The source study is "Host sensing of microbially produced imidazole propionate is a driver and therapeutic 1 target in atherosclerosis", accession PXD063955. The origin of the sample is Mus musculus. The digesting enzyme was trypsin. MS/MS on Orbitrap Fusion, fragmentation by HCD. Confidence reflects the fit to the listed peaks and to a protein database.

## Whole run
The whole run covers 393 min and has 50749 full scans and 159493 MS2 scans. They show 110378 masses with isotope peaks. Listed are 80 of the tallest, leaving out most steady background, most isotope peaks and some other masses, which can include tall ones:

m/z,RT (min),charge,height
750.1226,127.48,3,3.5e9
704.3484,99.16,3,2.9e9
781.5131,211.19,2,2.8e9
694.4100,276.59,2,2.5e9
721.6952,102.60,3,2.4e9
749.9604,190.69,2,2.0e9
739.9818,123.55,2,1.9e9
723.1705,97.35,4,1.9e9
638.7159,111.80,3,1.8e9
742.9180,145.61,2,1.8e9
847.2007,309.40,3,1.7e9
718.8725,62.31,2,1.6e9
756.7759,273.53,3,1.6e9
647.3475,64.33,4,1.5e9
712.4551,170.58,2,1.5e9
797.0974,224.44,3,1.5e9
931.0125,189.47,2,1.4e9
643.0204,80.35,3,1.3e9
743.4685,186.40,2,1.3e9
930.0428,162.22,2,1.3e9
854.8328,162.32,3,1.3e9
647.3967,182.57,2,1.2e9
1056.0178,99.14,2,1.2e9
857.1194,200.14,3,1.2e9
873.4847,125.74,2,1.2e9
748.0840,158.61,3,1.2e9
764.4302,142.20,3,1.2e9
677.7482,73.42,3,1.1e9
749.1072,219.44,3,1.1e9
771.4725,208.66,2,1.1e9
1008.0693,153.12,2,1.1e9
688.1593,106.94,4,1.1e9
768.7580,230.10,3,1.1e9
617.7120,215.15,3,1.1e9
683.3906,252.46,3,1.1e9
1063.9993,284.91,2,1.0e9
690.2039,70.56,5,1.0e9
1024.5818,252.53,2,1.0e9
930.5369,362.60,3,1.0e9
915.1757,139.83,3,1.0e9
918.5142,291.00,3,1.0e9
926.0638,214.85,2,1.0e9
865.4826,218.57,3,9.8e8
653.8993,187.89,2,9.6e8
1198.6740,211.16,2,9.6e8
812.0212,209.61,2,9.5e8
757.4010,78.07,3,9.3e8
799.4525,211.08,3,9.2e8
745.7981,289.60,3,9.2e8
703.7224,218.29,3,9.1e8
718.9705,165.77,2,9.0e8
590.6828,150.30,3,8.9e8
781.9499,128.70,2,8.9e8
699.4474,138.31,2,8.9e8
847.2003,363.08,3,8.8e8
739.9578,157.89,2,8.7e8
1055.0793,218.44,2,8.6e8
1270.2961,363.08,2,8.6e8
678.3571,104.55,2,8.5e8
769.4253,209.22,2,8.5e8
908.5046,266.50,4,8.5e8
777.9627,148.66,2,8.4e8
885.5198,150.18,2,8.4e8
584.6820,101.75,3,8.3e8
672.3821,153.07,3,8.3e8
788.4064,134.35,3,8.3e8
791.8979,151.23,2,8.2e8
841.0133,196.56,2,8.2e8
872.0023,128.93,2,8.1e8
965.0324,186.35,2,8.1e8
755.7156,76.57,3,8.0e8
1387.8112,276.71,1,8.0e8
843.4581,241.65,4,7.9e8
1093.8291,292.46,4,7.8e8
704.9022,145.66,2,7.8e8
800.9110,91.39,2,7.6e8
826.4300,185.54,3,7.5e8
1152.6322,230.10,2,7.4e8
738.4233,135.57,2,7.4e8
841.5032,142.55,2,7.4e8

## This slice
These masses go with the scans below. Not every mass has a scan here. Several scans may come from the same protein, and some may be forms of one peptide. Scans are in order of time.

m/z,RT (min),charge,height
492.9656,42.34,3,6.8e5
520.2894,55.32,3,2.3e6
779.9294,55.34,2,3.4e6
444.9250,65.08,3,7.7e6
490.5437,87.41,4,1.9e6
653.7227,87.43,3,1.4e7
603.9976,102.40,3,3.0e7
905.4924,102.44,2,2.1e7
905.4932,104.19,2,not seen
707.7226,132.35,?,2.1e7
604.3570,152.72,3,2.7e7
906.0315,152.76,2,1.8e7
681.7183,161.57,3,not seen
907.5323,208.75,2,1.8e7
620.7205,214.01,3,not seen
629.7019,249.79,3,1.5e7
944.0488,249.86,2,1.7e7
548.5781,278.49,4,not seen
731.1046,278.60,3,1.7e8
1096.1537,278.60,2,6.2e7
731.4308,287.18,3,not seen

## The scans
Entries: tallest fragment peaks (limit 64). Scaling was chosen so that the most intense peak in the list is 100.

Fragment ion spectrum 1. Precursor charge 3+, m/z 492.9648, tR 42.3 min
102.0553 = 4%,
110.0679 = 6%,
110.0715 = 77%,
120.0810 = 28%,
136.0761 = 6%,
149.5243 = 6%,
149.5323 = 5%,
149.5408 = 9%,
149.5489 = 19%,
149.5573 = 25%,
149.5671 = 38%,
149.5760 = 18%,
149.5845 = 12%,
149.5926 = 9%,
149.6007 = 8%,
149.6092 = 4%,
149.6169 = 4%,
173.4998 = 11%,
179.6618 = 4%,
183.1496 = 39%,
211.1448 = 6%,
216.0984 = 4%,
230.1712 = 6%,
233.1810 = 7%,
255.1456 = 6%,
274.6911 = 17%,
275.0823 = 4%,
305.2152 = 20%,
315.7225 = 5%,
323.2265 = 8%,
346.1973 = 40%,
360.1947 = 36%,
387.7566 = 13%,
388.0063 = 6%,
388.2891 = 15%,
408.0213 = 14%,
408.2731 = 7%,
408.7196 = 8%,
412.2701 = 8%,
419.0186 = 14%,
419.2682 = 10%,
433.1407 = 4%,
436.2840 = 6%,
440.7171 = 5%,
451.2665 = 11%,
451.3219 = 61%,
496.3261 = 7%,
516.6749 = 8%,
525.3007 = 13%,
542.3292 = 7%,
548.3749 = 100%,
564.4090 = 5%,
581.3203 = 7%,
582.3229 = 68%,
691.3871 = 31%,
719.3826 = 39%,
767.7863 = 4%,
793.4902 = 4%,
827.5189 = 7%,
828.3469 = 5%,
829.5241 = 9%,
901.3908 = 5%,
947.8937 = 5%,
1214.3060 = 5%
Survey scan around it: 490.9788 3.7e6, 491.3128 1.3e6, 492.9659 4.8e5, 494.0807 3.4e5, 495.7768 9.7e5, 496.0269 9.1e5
Peak identities: 110.0715 is imm(H), 136.0761 is imm(Y), 183.1496 is internal PI-CO, 211.1448 is internal PI, 274.6911 is y2++, 305.2152 is cleaved tag, 360.1947 is b4++, 408.7196 is b5++, 451.3219 is y1+, 525.3007 is b2+, 548.3749 is y2+, 582.3229 is b3+, 691.3871 is a4+, 719.3826 is b4+
Call: [TMTpro]-YGGHPIPK[TMTpro]
Match confidence: 0.99
From: Filamin-C (Flnc, Q8VHX6)

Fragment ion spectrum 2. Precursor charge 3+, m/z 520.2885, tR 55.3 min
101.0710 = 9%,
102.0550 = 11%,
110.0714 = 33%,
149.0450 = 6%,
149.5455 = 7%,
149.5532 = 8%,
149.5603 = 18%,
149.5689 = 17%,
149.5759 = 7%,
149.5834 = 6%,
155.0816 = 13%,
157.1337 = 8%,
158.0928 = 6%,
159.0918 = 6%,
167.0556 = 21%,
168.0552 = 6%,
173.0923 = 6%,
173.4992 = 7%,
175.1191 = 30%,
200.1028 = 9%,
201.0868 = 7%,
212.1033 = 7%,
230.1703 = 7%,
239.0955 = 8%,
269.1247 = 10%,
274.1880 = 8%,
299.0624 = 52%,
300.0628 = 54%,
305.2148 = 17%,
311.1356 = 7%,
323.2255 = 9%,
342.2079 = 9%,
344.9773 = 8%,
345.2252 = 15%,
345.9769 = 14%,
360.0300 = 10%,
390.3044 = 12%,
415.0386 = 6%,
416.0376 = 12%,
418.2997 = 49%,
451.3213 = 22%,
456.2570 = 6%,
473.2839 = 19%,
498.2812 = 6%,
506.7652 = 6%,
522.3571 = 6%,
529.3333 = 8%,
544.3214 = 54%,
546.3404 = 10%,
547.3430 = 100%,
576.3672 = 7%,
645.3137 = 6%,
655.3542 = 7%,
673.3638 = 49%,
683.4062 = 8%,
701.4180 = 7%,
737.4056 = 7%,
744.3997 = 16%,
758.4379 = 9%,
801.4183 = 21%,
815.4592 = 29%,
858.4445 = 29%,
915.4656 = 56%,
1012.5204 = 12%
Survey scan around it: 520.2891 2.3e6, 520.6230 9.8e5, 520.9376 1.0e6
Peak identities: 101.0710 is imm(Q), 102.0550 is imm(E), 155.0816 is internal PG, 158.0928 is y1-NH3+, 173.0923 is internal AE-CO, 175.1191 is y1+, 200.1028 is internal AQ, 201.0868 is internal AE, 212.1033 is internal PGG, 269.1247 is internal PGGG, 274.1880 is y2+, 305.2148 is cleaved tag, 345.2252 is y3+, 390.3044 is a1+, 418.2997 is b1+, 456.2570 is y4-NH3+, 473.2839 is y4+, 506.7652 is y11++, 529.3333 is b2-H2O+, 544.3214 is y5+, 547.3430 is b2+, 655.3542 is y6-H2O+, 673.3638 is y6+, 683.4062 is b4-H2O+, 701.4180 is b4+, 744.3997 is y7+, 758.4379 is b5+, 801.4183 is y8+, 815.4592 is b6+, 858.4445 is y9+, 915.4656 is y10+, 1012.5204 is y11+
Call: [TMTpro]-LEPGGGAEAQAVR
Match confidence: 0.99
From: Filamin-C (Flnc, Q8VHX6)

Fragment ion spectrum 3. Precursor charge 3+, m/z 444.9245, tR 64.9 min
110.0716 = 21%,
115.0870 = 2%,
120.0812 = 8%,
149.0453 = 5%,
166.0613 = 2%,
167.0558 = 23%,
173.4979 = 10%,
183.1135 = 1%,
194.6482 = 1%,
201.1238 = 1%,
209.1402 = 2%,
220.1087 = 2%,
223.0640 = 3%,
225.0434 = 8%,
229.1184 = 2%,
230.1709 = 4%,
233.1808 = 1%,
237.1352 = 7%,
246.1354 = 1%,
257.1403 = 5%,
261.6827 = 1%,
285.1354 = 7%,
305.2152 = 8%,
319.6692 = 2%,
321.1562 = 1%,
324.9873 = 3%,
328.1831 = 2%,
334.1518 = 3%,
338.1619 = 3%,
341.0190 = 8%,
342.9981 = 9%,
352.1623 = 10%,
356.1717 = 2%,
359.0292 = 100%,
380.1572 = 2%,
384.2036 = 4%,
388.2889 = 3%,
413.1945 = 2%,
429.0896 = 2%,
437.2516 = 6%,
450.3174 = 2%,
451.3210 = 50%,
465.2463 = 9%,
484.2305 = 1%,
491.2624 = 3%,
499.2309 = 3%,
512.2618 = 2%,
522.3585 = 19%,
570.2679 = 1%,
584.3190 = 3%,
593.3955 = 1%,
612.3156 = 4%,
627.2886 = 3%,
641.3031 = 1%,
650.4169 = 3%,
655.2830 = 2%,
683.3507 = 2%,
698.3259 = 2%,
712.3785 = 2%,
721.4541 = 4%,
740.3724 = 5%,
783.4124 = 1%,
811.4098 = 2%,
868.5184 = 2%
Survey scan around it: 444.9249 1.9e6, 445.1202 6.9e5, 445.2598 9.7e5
Peak identities: 110.0716 is imm(H), 120.0812 is imm(F), 201.1238 is a2+, 229.1184 is b2+, 261.6827 is y2++, 305.2152 is cleaved tag, 352.1623 is internal DVH, 356.1717 is internal HFA, 384.2036 is internal VHF, 413.1945 is internal HFAG, 437.2516 is a4+, 451.3210 is y1+, 465.2463 is b4+, 499.2309 is internal DVHF, 522.3585 is y2+, 584.3190 is a5+, 593.3955 is y3+, 612.3156 is b5+, 650.4169 is y4+, 683.3507 is b6+, 712.3785 is a7+, 721.4541 is y5+, 740.3724 is b7+, 783.4124 is a8+, 811.4098 is b8+, 868.5184 is y6+
Call: LDVHFAGAAK[TMTpro]
Match confidence: 0.99
From: Filamin-C (Flnc, Q8VHX6)

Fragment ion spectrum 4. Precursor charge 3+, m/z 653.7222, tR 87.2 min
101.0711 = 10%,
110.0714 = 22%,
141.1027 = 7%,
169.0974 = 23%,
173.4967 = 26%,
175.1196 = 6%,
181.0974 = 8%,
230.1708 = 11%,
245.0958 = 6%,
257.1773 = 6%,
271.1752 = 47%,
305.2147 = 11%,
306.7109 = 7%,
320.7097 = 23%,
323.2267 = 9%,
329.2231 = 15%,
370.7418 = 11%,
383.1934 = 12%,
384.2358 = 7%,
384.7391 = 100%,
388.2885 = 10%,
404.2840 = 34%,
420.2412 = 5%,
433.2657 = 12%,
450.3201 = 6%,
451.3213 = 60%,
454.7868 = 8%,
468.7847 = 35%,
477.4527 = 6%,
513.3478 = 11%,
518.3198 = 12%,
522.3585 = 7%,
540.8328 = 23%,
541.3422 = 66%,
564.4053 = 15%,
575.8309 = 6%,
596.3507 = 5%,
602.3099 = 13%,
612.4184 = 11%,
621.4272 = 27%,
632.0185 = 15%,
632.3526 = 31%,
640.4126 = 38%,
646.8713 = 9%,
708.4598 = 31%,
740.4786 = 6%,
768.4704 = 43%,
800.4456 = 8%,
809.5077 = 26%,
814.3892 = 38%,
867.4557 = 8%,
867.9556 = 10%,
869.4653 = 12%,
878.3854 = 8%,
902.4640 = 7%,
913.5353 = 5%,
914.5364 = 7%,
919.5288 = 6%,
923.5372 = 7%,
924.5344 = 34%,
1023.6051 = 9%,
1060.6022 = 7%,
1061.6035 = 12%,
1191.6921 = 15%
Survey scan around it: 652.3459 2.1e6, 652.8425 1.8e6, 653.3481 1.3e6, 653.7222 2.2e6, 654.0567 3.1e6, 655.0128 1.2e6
Peak identities: 101.0711 is imm(Q), 110.0714 is imm(H), 141.1027 is internal PA-CO, 169.0974 is internal PA, 271.1752 is b2++, 305.2147 is cleaved tag, 320.7097 is b3++, 383.1934 is internal PAVD, 384.7391 is b4++, 404.2840 is b1+, 433.2657 is b5++, 451.3213 is y1+, 468.7847 is b6++, 513.3478 is a2+, 518.3198 is b7++, 541.3422 is b2+, 564.4053 is y2+, 575.8309 is b8++, 596.3507 is y9++, 612.4184 is a3+, 621.4272 is y3+, 640.4126 is b3+, 708.4598 is y4+, 740.4786 is a4+, 768.4704 is b4+, 809.5077 is y5+, 919.5288 is b6-NH3+, 924.5344 is y6+, 1023.6051 is y7+, 1191.6921 is y9+
Call: [TMTpro]-VHVQPAVDTSGIK[TMTpro]
Match confidence: 0.99
From: Filamin-C (Flnc, Q8VHX6)

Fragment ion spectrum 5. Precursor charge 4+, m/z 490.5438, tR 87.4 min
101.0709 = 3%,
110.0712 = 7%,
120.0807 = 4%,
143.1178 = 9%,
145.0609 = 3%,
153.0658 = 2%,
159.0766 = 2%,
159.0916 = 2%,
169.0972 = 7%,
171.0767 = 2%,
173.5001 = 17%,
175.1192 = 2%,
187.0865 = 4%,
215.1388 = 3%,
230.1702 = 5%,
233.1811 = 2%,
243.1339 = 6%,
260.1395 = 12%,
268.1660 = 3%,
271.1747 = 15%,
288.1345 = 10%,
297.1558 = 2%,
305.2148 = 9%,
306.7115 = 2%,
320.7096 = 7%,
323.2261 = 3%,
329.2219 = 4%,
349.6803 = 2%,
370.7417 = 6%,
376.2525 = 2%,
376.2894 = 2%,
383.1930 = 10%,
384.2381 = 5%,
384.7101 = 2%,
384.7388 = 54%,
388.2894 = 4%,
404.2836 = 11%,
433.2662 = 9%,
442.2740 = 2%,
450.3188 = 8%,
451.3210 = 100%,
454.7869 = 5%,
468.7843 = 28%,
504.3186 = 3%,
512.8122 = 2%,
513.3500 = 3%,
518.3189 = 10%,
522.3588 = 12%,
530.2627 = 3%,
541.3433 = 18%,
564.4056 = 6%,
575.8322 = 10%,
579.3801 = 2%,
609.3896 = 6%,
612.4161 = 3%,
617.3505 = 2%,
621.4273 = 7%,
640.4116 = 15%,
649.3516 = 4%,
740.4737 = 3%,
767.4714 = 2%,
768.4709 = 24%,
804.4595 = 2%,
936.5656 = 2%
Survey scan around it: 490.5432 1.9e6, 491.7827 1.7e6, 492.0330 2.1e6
The same neutral mass as scan 4, in a different charge state and at about the same time. Shared peaks include scan 4's b4++, b5++, b6++, b7++, b8++, y1+, y2+ and y3+.
Peak identities: 101.0709 is imm(Q), 110.0712 is imm(H), 145.0609 is internal SG, 169.0972 is internal PA, 268.1660 is internal PAV, 271.1747 is b2++, 297.1558 is internal QPA, 305.2148 is cleaved tag, 320.7096 is b3++, 376.2894 is a1+, 383.1930 is internal PAVD, 384.7388 is b4++, 404.2836 is b1+, 433.2662 is b5++, 451.3210 is y1+, 468.7843 is b6++, 513.3500 is a2+, 518.3189 is b7++, 541.3433 is b2+, 564.4056 is y2+, 575.8322 is b8++, 612.4161 is a3+, 617.3505 is b9-H2O++, 621.4273 is y3+, 640.4116 is b3+, 740.4737 is a4+, 768.4709 is b4+, 936.5656 is b6+
Call: [TMTpro]-VHVQPAVDTSGIK[TMTpro]
Match confidence: 0.99
From: Filamin-C (Flnc, Q8VHX6)

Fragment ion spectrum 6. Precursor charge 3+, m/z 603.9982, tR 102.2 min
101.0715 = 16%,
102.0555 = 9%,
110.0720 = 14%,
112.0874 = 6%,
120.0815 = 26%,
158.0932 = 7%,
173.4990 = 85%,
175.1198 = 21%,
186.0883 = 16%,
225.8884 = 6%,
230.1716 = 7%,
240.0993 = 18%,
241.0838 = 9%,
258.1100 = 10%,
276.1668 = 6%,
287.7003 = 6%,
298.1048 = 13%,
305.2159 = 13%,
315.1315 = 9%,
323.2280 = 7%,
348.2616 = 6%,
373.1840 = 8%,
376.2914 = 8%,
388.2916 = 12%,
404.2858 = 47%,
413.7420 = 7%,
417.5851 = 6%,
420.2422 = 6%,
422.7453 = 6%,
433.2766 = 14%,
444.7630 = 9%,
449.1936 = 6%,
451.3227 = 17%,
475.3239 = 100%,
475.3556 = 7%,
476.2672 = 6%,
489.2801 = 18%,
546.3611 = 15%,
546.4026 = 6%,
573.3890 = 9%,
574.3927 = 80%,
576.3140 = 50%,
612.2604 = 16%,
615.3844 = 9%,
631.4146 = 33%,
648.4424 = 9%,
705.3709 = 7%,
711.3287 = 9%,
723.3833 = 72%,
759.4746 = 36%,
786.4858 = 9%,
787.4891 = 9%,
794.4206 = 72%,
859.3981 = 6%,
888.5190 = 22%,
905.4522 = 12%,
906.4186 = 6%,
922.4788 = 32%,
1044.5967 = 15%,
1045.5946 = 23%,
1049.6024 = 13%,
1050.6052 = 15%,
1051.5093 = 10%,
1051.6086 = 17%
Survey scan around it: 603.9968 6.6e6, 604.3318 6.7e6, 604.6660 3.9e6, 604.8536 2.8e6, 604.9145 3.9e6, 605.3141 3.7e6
Peak identities: 101.0715 is imm(Q), 102.0555 is imm(E), 112.0874 is imm(R-NH3), 120.0815 is imm(F), 158.0932 is y1-NH3+, 175.1198 is y1+, 186.0883 is internal GQ, 240.0993 is internal QE-H2O, 258.1100 is internal QE, 276.1668 is y2+, 305.2159 is cleaved tag, 315.1315 is internal GQE, 373.1840 is y3-NH3+, 376.2914 is a1+, 404.2858 is b1+, 475.3239 is b2+, 489.2801 is y4+, 546.4026 is a3+, 574.3927 is b3+, 576.3140 is y5+, 631.4146 is b4+, 705.3709 is y6-H2O+, 723.3833 is y6+, 759.4746 is b5+, 794.4206 is y7+, 888.5190 is b6+, 905.4522 is y8-NH3+, 922.4788 is y8+
Call: [TMTpro]-VAVGQEQAFSVNTR
Match confidence: 0.99
From: Filamin-C (Flnc, Q8VHX6)

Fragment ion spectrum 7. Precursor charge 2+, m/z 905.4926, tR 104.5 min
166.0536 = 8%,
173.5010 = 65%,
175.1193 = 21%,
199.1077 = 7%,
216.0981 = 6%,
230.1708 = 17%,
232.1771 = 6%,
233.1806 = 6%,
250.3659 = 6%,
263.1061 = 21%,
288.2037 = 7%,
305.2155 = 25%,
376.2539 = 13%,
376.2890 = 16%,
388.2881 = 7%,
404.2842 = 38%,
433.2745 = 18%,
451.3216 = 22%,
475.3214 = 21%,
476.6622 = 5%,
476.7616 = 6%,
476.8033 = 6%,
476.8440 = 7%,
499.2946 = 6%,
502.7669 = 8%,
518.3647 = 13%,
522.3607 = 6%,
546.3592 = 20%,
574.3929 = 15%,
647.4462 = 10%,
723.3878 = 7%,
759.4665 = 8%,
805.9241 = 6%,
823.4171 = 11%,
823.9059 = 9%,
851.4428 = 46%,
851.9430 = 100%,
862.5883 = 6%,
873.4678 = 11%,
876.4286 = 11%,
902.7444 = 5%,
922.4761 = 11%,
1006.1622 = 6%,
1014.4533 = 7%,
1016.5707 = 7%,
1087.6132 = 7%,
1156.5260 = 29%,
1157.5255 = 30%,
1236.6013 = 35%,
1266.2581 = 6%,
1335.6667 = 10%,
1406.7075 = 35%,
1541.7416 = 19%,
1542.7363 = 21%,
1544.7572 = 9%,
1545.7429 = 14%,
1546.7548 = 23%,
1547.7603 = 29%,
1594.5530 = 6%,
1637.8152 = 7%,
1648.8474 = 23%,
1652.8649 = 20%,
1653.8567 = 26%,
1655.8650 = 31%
Same neutral mass as scan 6, in a different charge state, but 2 min later. Recurring here: that scan's b1+, b2+, b3+, b5+, y1+, y6+ and y8+.
Peak identities: 175.1193 is y1+, 305.2155 is cleaved tag, 376.2890 is a1+, 404.2842 is b1+, 475.3214 is b2+, 574.3929 is b3+, 723.3878 is y6+, 759.4665 is b5+, 922.4761 is y8+, 1016.5707 is b7+, 1087.6132 is b8+, 1236.6013 is y11+, 1335.6667 is y12+, 1406.7075 is y13+
Call: [TMTpro]-VAVGQEQAFSVNTR
Match confidence: 0.99
From: Filamin-C (Flnc, Q8VHX6)

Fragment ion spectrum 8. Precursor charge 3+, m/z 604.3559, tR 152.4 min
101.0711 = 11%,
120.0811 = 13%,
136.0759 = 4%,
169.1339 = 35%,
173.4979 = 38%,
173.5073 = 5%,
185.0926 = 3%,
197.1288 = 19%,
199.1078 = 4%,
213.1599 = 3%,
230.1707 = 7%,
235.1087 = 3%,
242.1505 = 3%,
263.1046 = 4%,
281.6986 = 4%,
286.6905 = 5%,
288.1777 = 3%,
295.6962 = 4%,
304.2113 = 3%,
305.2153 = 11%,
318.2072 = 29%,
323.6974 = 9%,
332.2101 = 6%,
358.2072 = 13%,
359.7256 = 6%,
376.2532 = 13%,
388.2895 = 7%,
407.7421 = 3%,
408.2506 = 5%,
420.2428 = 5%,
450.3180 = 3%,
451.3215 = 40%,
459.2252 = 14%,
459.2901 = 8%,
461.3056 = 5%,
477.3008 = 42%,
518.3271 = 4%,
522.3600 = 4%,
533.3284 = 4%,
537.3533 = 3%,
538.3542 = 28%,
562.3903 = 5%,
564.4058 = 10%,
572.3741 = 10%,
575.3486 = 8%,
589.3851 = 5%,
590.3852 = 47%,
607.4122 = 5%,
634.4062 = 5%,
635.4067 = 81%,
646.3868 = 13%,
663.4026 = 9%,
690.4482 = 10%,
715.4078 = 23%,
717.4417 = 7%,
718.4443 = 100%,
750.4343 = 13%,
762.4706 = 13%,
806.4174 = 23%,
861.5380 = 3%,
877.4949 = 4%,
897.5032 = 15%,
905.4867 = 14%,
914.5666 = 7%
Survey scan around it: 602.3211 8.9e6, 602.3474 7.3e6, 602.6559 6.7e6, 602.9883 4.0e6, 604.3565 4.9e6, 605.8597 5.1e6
Peak identities: 101.0711 is imm(Q), 120.0811 is imm(F), 169.1339 is internal PV-CO, 185.0926 is internal PS, 197.1288 is internal PV, 235.1087 is internal FD-CO, 242.1505 is internal IQ, 263.1046 is internal FD, 305.2153 is cleaved tag, 318.2072 is y3++, 376.2532 is b1+, 451.3215 is y1+, 459.2252 is internal PVFD, 459.2901 is b2-H2O+, 477.3008 is b2+, 538.3542 is y2+, 562.3903 is a3+, 572.3741 is b3-H2O+, 590.3852 is b3+, 635.4067 is y3+, 690.4482 is a4+, 718.4443 is b4+, 750.4343 is y4+, 897.5032 is y5+, 914.5666 is b6+
Call: [TMTpro]-ATIQPVFDPSK[TMTpro]
Match confidence: 0.99
From: Filamin-C (Flnc, Q8VHX6)

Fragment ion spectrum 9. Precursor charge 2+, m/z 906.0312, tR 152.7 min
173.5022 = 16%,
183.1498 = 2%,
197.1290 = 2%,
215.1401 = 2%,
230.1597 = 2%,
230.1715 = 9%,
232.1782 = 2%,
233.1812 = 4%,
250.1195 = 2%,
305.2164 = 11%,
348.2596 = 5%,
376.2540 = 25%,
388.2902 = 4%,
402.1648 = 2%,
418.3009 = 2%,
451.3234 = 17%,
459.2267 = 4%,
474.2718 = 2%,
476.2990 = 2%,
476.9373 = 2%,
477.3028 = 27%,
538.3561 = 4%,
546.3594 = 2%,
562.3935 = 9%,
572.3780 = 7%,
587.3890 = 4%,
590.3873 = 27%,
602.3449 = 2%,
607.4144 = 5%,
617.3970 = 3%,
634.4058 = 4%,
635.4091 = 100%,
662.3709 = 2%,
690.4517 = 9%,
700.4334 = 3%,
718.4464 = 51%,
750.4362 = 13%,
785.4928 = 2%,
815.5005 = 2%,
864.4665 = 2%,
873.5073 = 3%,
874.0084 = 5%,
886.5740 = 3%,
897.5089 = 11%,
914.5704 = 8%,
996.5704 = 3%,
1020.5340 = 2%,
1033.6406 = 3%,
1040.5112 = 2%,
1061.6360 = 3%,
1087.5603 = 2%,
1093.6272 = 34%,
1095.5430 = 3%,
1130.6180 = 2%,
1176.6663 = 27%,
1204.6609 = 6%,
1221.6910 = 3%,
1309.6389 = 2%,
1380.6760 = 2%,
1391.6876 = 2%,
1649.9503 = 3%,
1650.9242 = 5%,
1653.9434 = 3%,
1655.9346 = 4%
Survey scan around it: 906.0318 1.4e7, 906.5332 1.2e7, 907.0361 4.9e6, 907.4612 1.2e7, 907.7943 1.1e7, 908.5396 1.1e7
Same neutral mass as scan 8, at another charge and at about the same time. Recurring here: that scan's b3+, b4+, b6+, y1+, y2+, y3+, y4+ and y5+.
Peak identities: 197.1290 is internal PV, 215.1401 is internal TI, 305.2164 is cleaved tag, 348.2596 is a1+, 376.2540 is b1+, 451.3234 is y1+, 459.2267 is internal PVFD, 477.3028 is b2+, 538.3561 is y2+, 562.3935 is a3+, 572.3780 is b3-H2O+, 590.3873 is b3+, 602.3449 is y8-H2O++, 617.3970 is y3-H2O+, 635.4091 is y3+, 690.4517 is a4+, 700.4334 is b4-H2O+, 718.4464 is b4+, 750.4362 is y4+, 815.5005 is b5+, 886.5740 is a6+, 897.5089 is y5+, 914.5704 is b6+, 996.5704 is y6+, 1033.6406 is a7+, 1061.6360 is b7+, 1093.6272 is y7+, 1176.6663 is b8+, 1204.6609 is y8-NH3+, 1221.6910 is y8+
Call: [TMTpro]-ATIQPVFDPSK[TMTpro]
Match confidence: 0.99
From: Filamin-C (Flnc, Q8VHX6)

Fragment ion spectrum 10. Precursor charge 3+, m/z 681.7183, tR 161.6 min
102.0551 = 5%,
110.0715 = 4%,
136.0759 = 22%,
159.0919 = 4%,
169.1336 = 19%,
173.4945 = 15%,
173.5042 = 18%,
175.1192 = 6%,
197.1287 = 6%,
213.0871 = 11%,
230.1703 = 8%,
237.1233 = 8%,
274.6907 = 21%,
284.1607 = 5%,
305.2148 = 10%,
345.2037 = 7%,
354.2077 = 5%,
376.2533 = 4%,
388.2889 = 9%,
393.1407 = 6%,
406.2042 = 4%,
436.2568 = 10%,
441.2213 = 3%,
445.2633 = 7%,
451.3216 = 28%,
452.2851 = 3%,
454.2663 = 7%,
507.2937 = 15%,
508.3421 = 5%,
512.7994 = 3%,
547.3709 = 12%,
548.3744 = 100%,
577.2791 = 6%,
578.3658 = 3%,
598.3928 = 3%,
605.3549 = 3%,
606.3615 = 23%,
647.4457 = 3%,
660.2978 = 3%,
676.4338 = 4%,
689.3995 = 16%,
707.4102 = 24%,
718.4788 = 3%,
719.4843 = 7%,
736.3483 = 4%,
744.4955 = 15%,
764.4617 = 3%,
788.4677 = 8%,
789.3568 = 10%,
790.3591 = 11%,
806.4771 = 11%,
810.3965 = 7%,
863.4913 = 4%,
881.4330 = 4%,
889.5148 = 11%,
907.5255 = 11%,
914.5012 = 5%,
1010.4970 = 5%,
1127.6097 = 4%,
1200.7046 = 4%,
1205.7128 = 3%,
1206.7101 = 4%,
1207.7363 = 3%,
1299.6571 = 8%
Peak identities: 136.0759 is imm(Y), 169.1336 is internal PV-CO, 197.1287 is internal PV, 213.0871 is internal DP, 274.6907 is y2++, 305.2148 is cleaved tag, 393.1407 is internal YGGD, 436.2568 is b1+, 451.3216 is y1+, 507.2937 is b2+, 548.3744 is y2+, 578.3658 is a3+, 606.3615 is b3+, 647.4457 is y3+, 689.3995 is b4-H2O+, 707.4102 is b4+, 744.4955 is y4+, 788.4677 is b5-H2O+, 806.4771 is b5+, 889.5148 is b6-H2O+, 907.5255 is b6+, 1127.6097 is b8+, 1299.6571 is b10+
Call: [TMTpro]-MAVTVTYGGDPVPK[TMTpro]
Match confidence: 0.99
From: Filamin-C (Flnc, Q8VHX6)

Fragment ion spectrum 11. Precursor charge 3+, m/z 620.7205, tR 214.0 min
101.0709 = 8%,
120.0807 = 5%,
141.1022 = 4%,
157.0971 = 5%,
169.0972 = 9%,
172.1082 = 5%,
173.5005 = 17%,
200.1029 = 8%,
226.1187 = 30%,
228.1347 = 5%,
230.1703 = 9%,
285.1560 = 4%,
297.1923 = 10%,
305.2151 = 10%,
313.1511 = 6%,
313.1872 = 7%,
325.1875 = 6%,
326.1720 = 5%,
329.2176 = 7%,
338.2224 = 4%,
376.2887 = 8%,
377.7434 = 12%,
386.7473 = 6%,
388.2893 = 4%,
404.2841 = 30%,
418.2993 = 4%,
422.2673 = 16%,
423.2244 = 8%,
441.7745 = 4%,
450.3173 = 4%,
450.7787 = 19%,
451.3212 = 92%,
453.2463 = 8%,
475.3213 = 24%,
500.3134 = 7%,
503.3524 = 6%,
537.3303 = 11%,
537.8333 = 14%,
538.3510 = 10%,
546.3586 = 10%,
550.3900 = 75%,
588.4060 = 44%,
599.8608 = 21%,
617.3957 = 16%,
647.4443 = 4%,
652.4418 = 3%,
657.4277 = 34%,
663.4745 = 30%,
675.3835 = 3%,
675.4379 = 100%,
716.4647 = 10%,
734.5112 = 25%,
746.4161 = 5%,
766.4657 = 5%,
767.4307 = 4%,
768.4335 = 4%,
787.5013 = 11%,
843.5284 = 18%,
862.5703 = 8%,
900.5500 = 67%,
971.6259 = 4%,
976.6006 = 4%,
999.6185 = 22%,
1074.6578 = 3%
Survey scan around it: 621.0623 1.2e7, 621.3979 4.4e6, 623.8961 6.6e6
Peak identities: 285.1560 is internal NVA, 305.2151 is cleaved tag, 313.1872 is internal VNV, 326.1720 is internal PLD, 376.2887 is a1+, 404.2841 is b1+, 423.2244 is internal PPLD, 451.3212 is y1+, 503.3524 is b2+, 537.3303 is y7++, 537.8333 is y7++ isotope, 538.3510 is y2+, 617.3957 is b3+, 716.4647 is b4+, 766.4657 is y4+, 787.5013 is b5+, 976.6006 is y6+
Call: [TMTpro]-VVNVAPPLDLSK[TMTpro]
Match confidence: 0.99
From: Filamin-C (Flnc, Q8VHX6)

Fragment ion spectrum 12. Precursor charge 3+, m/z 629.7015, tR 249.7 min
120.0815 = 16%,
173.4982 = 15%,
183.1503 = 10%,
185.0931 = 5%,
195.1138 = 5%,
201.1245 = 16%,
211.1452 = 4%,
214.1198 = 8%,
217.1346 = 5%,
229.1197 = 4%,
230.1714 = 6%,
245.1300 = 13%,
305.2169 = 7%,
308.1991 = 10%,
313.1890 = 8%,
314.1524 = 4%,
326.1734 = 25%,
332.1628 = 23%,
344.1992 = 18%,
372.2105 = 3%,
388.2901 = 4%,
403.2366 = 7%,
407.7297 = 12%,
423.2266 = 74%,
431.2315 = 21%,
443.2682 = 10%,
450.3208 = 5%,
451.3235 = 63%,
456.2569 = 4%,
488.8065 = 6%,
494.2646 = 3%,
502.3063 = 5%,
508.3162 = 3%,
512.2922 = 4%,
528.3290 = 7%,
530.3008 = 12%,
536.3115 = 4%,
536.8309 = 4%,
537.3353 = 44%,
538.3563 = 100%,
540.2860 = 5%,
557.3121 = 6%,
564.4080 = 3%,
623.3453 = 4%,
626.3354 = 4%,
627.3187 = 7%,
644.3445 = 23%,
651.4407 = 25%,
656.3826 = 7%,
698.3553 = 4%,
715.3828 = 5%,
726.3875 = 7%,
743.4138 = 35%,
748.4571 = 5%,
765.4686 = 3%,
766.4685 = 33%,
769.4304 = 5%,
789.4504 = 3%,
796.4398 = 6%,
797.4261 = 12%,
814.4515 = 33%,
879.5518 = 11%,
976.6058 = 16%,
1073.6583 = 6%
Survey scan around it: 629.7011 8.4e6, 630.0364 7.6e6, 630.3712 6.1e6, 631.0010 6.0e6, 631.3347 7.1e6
Against scan 11, the neutral mass is about 26.94 Da heavier. The peaks in common include scan 11's y1+, y2+, y4+, y6+ and y7++. Moved by the same mass: scan 11's b1+ to 431.2315 (b4+ here), b2+ to 530.3008 (b5+ here), b3+ to 644.3445 (b6+ here), b4+ to 743.4138 (b7+ here), b5+ to 814.4515 (b8+ here).
Peak identities: 120.0815 is imm(F), 183.1503 is internal PL-CO, 185.0931 is b2+, 195.1138 is internal PP, 201.1245 is internal LS, 211.1452 is internal PL, 214.1198 is internal VN, 217.1346 is internal PF-CO, 229.1197 is internal LD, 245.1300 is internal PF, 305.2169 is cleaved tag, 308.1991 is internal PPL, 313.1890 is internal VVN, 314.1524 is b3-H2O+, 326.1734 is internal PLD, 332.1628 is b3+, 344.1992 is internal PFV, 403.2366 is a4+, 423.2266 is internal PPLD, 431.2315 is b4+, 443.2682 is internal PFVV, 451.3235 is y1+, 488.8065 is y6++, 502.3063 is a5+, 512.2922 is b5-H2O+, 528.3290 is y7-H2O++, 530.3008 is b5+, 536.3115 is internal PPLDL, 537.3353 is y7++, 538.3563 is y2+, 557.3121 is internal PFVVN, 623.3453 is internal PPLDLS, 626.3354 is b6-H2O+, 627.3187 is b6-NH3+, 644.3445 is b6+, 651.4407 is y3+, 656.3826 is internal PFVVNV, 726.3875 is b7-NH3+, 743.4138 is b7+, 748.4571 is y4-H2O+, 766.4685 is y4+, 796.4398 is b8-H2O+, 797.4261 is b8-NH3+, 814.4515 is b8+, 879.5518 is y5+, 976.6058 is y6+, 1073.6583 is y7+
Call: SPFVVNVAPPLDLSK[TMTpro]
Match confidence: 0.99
From: Filamin-C (Flnc, Q8VHX6)

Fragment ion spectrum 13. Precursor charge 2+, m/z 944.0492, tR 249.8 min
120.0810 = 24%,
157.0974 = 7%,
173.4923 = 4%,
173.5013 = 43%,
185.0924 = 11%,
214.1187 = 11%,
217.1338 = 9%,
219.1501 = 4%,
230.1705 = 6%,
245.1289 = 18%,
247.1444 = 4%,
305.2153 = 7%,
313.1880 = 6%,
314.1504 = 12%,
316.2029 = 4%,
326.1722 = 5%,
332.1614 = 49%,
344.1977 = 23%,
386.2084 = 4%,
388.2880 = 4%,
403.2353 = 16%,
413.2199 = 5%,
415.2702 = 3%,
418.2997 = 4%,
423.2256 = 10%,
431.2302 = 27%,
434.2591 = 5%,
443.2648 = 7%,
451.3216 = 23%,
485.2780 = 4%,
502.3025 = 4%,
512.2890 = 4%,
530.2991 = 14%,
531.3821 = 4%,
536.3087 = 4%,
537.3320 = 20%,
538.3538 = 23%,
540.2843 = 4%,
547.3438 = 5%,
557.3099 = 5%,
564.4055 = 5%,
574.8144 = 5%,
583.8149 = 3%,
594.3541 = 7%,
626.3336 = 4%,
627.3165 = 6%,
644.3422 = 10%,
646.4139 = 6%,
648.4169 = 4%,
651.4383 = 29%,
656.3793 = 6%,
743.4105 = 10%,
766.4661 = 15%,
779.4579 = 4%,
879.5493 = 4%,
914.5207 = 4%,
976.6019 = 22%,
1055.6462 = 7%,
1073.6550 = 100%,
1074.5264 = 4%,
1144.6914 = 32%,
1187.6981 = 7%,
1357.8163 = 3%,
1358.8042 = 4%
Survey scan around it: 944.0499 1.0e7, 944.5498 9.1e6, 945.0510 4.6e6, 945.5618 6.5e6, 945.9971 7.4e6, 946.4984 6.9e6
Same neutral mass as scan 12, in a different charge state and at about the same time. Shared peaks include that scan's y1+, y2+, y3+, y4+, y5+, y6+, y7+ and y7++.
Peak identities: 120.0810 is imm(F), 157.0974 is a2+, 185.0924 is b2+, 214.1187 is internal VN, 217.1338 is internal PF-CO, 219.1501 is internal FV-CO, 245.1289 is internal PF, 247.1444 is internal FV, 305.2153 is cleaved tag, 313.1880 is internal VVN, 314.1504 is b3-H2O+, 326.1722 is internal PLD, 332.1614 is b3+, 344.1977 is internal PFV, 403.2353 is a4+, 413.2199 is b4-H2O+, 423.2256 is internal PPLD, 431.2302 is b4+, 443.2648 is internal PFVV, 451.3216 is y1+, 502.3025 is a5+, 512.2890 is b5-H2O+, 530.2991 is b5+, 536.3087 is internal PPLDL, 537.3320 is y7++, 538.3538 is y2+, 557.3099 is internal PFVVN, 626.3336 is b6-H2O+, 627.3165 is b6-NH3+, 644.3422 is b6+, 651.4383 is y3+, 656.3793 is internal PFVVNV, 743.4105 is b7+, 766.4661 is y4+, 879.5493 is y5+, 976.6019 is y6+, 1055.6462 is y7-H2O+, 1073.6550 is y7+, 1144.6914 is y8+, 1357.8163 is y10+
Call: SPFVVNVAPPLDLSK[TMTpro]
Match confidence: 0.99
From: Filamin-C (Flnc, Q8VHX6)

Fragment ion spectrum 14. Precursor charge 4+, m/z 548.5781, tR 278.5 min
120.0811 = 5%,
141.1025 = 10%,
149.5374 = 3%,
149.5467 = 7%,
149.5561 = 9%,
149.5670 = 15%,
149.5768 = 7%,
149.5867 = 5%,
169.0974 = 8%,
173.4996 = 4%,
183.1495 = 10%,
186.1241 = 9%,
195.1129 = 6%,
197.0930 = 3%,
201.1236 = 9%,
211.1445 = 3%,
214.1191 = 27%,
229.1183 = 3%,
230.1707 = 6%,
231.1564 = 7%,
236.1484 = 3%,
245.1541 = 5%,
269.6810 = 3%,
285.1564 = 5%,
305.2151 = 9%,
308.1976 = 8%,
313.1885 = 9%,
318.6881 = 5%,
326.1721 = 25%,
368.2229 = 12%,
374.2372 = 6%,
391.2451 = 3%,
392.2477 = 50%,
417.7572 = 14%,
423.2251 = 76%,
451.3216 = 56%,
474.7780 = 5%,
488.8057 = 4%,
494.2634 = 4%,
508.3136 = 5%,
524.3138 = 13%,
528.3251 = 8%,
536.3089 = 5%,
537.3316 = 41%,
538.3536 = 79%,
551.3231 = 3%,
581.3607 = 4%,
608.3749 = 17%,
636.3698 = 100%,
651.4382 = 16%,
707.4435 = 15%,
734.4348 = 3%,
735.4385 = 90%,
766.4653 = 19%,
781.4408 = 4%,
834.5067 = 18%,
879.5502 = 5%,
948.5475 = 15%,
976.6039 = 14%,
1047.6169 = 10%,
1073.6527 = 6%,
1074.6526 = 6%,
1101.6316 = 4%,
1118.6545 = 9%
Against scan 13, the neutral mass is about 304.20 Da heavier. The peaks in common include that scan's y1+, y2+, y3+, y4+, y5+, y6+, y7+ and y7++. Shifted by that mass: scan 13's b3+ to 636.3698, b4+ to 735.4385, b5+ to 834.5067, b6+ to 948.5475, b7+ to 1047.6169.
Peak identities: 120.0811 is imm(F), 141.1025 is internal AP-CO, 169.0974 is internal AP, 183.1495 is internal PL-CO, 186.1241 is internal VN-CO, 195.1129 is internal PP, 201.1236 is internal LS, 211.1445 is internal PL, 214.1191 is internal VN, 229.1183 is internal LD, 269.6810 is y2++, 285.1564 is internal NVA, 305.2151 is cleaved tag, 308.1976 is internal PPL, 313.1885 is internal VVN, 326.1721 is internal PLD, 392.2477 is b1+, 423.2251 is internal PPLD, 451.3216 is y1+, 488.8057 is y6++, 528.3251 is y7-H2O++, 536.3089 is internal PPLDL, 537.3316 is y7++, 538.3536 is y2+, 608.3749 is a3+, 636.3698 is b3+, 651.4382 is y3+, 707.4435 is a4+, 735.4385 is b4+, 766.4653 is y4+, 834.5067 is b5+, 879.5502 is y5+, 948.5475 is b6+, 976.6039 is y6+, 1047.6169 is b7+, 1073.6527 is y7+, 1074.6526 is y7+ isotope, 1101.6316 is b8-NH3+, 1118.6545 is b8+
Call: [TMTpro]-SPFVVNVAPPLDLSK[TMTpro]
Match confidence: 0.99
From: Filamin-C (Flnc, Q8VHX6)

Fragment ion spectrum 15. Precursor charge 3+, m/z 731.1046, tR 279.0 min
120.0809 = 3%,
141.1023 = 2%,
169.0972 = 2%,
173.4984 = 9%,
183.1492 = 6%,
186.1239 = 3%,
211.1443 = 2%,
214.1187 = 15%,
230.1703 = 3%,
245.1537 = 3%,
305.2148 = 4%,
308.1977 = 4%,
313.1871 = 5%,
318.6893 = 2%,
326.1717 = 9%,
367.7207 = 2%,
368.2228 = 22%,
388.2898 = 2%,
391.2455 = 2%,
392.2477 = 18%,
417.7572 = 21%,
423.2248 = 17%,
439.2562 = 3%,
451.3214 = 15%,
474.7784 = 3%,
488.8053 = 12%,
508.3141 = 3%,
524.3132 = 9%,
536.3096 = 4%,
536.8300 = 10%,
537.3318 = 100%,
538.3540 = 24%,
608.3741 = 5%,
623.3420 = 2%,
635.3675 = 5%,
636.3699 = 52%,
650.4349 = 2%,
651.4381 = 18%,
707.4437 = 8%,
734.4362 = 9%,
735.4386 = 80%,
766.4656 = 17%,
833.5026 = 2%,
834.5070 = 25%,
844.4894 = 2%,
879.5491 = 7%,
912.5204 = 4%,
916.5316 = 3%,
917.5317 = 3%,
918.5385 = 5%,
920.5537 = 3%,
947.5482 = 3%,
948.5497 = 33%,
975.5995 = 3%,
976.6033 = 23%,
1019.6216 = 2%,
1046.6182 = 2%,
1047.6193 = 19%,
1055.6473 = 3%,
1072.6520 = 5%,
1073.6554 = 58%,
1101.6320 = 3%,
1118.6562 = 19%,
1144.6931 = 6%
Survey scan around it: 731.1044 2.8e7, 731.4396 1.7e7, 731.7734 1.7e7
The same neutral mass as scan 14, at another charge. Recurring here: that scan's y2+, y3+, y4+, y5+, y6+, y6++, y7+ and y7++.
Peak identities: 120.0809 is imm(F), 141.1023 is internal AP-CO, 169.0972 is internal AP, 183.1492 is internal PL-CO, 186.1239 is internal VN-CO, 211.1443 is internal PL, 214.1187 is internal VN, 305.2148 is cleaved tag, 308.1977 is internal PPL, 313.1871 is internal VVN, 326.1717 is internal PLD, 392.2477 is b1+, 423.2248 is internal PPLD, 439.2562 is internal PLDL, 451.3214 is y1+, 488.8053 is y6++, 536.3096 is internal PPLDL, 537.3318 is y7++, 538.3540 is y2+, 608.3741 is a3+, 623.3420 is internal PPLDLS, 636.3699 is b3+, 651.4381 is y3+, 707.4437 is a4+, 735.4386 is b4+, 766.4656 is y4+, 834.5070 is b5+, 879.5491 is y5+, 920.5537 is a6+, 948.5497 is b6+, 976.6033 is y6+, 1019.6216 is a7+, 1047.6193 is b7+, 1055.6473 is y7-H2O+, 1073.6554 is y7+, 1101.6320 is b8-NH3+, 1118.6562 is b8+, 1144.6931 is y8+
Call: [TMTpro]-SPFVVNVAPPLDLSK[TMTpro]
Match confidence: 0.99
From: Filamin-C (Flnc, Q8VHX6)

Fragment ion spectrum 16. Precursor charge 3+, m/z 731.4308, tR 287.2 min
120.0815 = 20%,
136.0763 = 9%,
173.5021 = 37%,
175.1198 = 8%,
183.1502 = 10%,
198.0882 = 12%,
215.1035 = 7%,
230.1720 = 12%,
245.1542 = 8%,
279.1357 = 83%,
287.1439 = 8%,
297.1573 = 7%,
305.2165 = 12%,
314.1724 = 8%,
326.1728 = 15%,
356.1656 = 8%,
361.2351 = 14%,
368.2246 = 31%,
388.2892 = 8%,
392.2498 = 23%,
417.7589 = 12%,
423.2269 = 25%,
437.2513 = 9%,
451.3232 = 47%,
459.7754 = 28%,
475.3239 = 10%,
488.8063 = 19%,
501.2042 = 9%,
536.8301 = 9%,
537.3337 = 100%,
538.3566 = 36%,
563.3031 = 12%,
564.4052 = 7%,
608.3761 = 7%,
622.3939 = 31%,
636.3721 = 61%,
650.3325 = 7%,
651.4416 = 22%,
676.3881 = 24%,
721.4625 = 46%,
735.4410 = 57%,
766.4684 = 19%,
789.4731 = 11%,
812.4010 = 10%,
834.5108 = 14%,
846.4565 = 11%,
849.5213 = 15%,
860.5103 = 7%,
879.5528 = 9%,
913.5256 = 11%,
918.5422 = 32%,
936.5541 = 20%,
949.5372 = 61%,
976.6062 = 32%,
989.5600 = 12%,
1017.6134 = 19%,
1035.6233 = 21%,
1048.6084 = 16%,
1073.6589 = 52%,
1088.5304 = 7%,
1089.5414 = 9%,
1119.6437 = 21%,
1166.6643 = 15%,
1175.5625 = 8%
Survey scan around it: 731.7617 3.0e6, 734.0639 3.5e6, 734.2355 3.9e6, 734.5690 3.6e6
Compared with scan 15, this peptide measures about 0.98 Da heavier. The peaks in common include that scan's y2+, y3+, y4+, y5+, y6+, y6++, y7+ and y7++. Moved by the same mass: that scan's b6+ to 949.5372, b7+ to 1048.6084, b8+ to 1119.6437.
Peak identities: 120.0815 is imm(F), 215.1035 is internal VN[Deamidated], 305.2165 is cleaved tag, 314.1724 is internal VVN[Deamidated], 326.1728 is internal PLD, 392.2498 is b1+, 423.2269 is internal PPLD, 451.3232 is y1+, 488.8063 is y6++, 537.3337 is y7++, 538.3566 is y2+, 608.3761 is a3+, 636.3721 is b3+, 651.4416 is y3+, 735.4410 is b4+, 766.4684 is y4+, 834.5108 is b5+, 879.5528 is y5+, 949.5372 is b6+, 976.6062 is y6+, 1048.6084 is b7+, 1073.6589 is y7+, 1119.6437 is b8+
Call: [TMTpro]-SPFVVN[Deamidated]VAPPLDLSK[TMTpro]
Match confidence: 0.99
From: Filamin-C (Flnc, Q8VHX6)

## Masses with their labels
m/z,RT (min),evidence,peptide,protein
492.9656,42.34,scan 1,[TMTpro]-YGGHPIPK[TMTpro],Flnc
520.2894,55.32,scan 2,[TMTpro]-LEPGGGAEAQAVR,Flnc
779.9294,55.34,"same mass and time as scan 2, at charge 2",[TMTpro]-LEPGGGAEAQAVR,Flnc
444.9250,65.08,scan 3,LDVHFAGAAK[TMTpro],Flnc
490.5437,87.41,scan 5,[TMTpro]-VHVQPAVDTSGIK[TMTpro],Flnc
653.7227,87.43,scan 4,[TMTpro]-VHVQPAVDTSGIK[TMTpro],Flnc
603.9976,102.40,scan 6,[TMTpro]-VAVGQEQAFSVNTR,Flnc
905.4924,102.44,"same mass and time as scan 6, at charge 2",[TMTpro]-VAVGQEQAFSVNTR,Flnc
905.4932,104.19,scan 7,[TMTpro]-VAVGQEQAFSVNTR,Flnc
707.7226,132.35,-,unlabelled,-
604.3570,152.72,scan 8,[TMTpro]-ATIQPVFDPSK[TMTpro],Flnc
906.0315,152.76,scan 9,[TMTpro]-ATIQPVFDPSK[TMTpro],Flnc
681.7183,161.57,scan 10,[TMTpro]-MAVTVTYGGDPVPK[TMTpro],Flnc
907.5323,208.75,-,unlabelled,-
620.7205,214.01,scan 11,[TMTpro]-VVNVAPPLDLSK[TMTpro],Flnc
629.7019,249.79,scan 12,SPFVVNVAPPLDLSK[TMTpro],Flnc
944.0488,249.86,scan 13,SPFVVNVAPPLDLSK[TMTpro],Flnc
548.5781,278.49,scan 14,[TMTpro]-SPFVVNVAPPLDLSK[TMTpro],Flnc
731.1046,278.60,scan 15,[TMTpro]-SPFVVNVAPPLDLSK[TMTpro],Flnc
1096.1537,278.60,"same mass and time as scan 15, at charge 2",[TMTpro]-SPFVVNVAPPLDLSK[TMTpro],Flnc
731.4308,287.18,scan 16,[TMTpro]-SPFVVN[Deamidated]VAPPLDLSK[TMTpro],Flnc

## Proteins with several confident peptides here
- Scans 1, 2, 3, 4, 5, 6, 7, 8, 9, 10, 11, 12, 13, 14, 15 and 16: 9 peptides of Filamin-C (Flnc, Q8VHX6). These scans cover residues 903-912, 941-969, 979-992, 1016-1028, 1148-1158, 1231-1238 and 1243-1255 of its 2726 residues.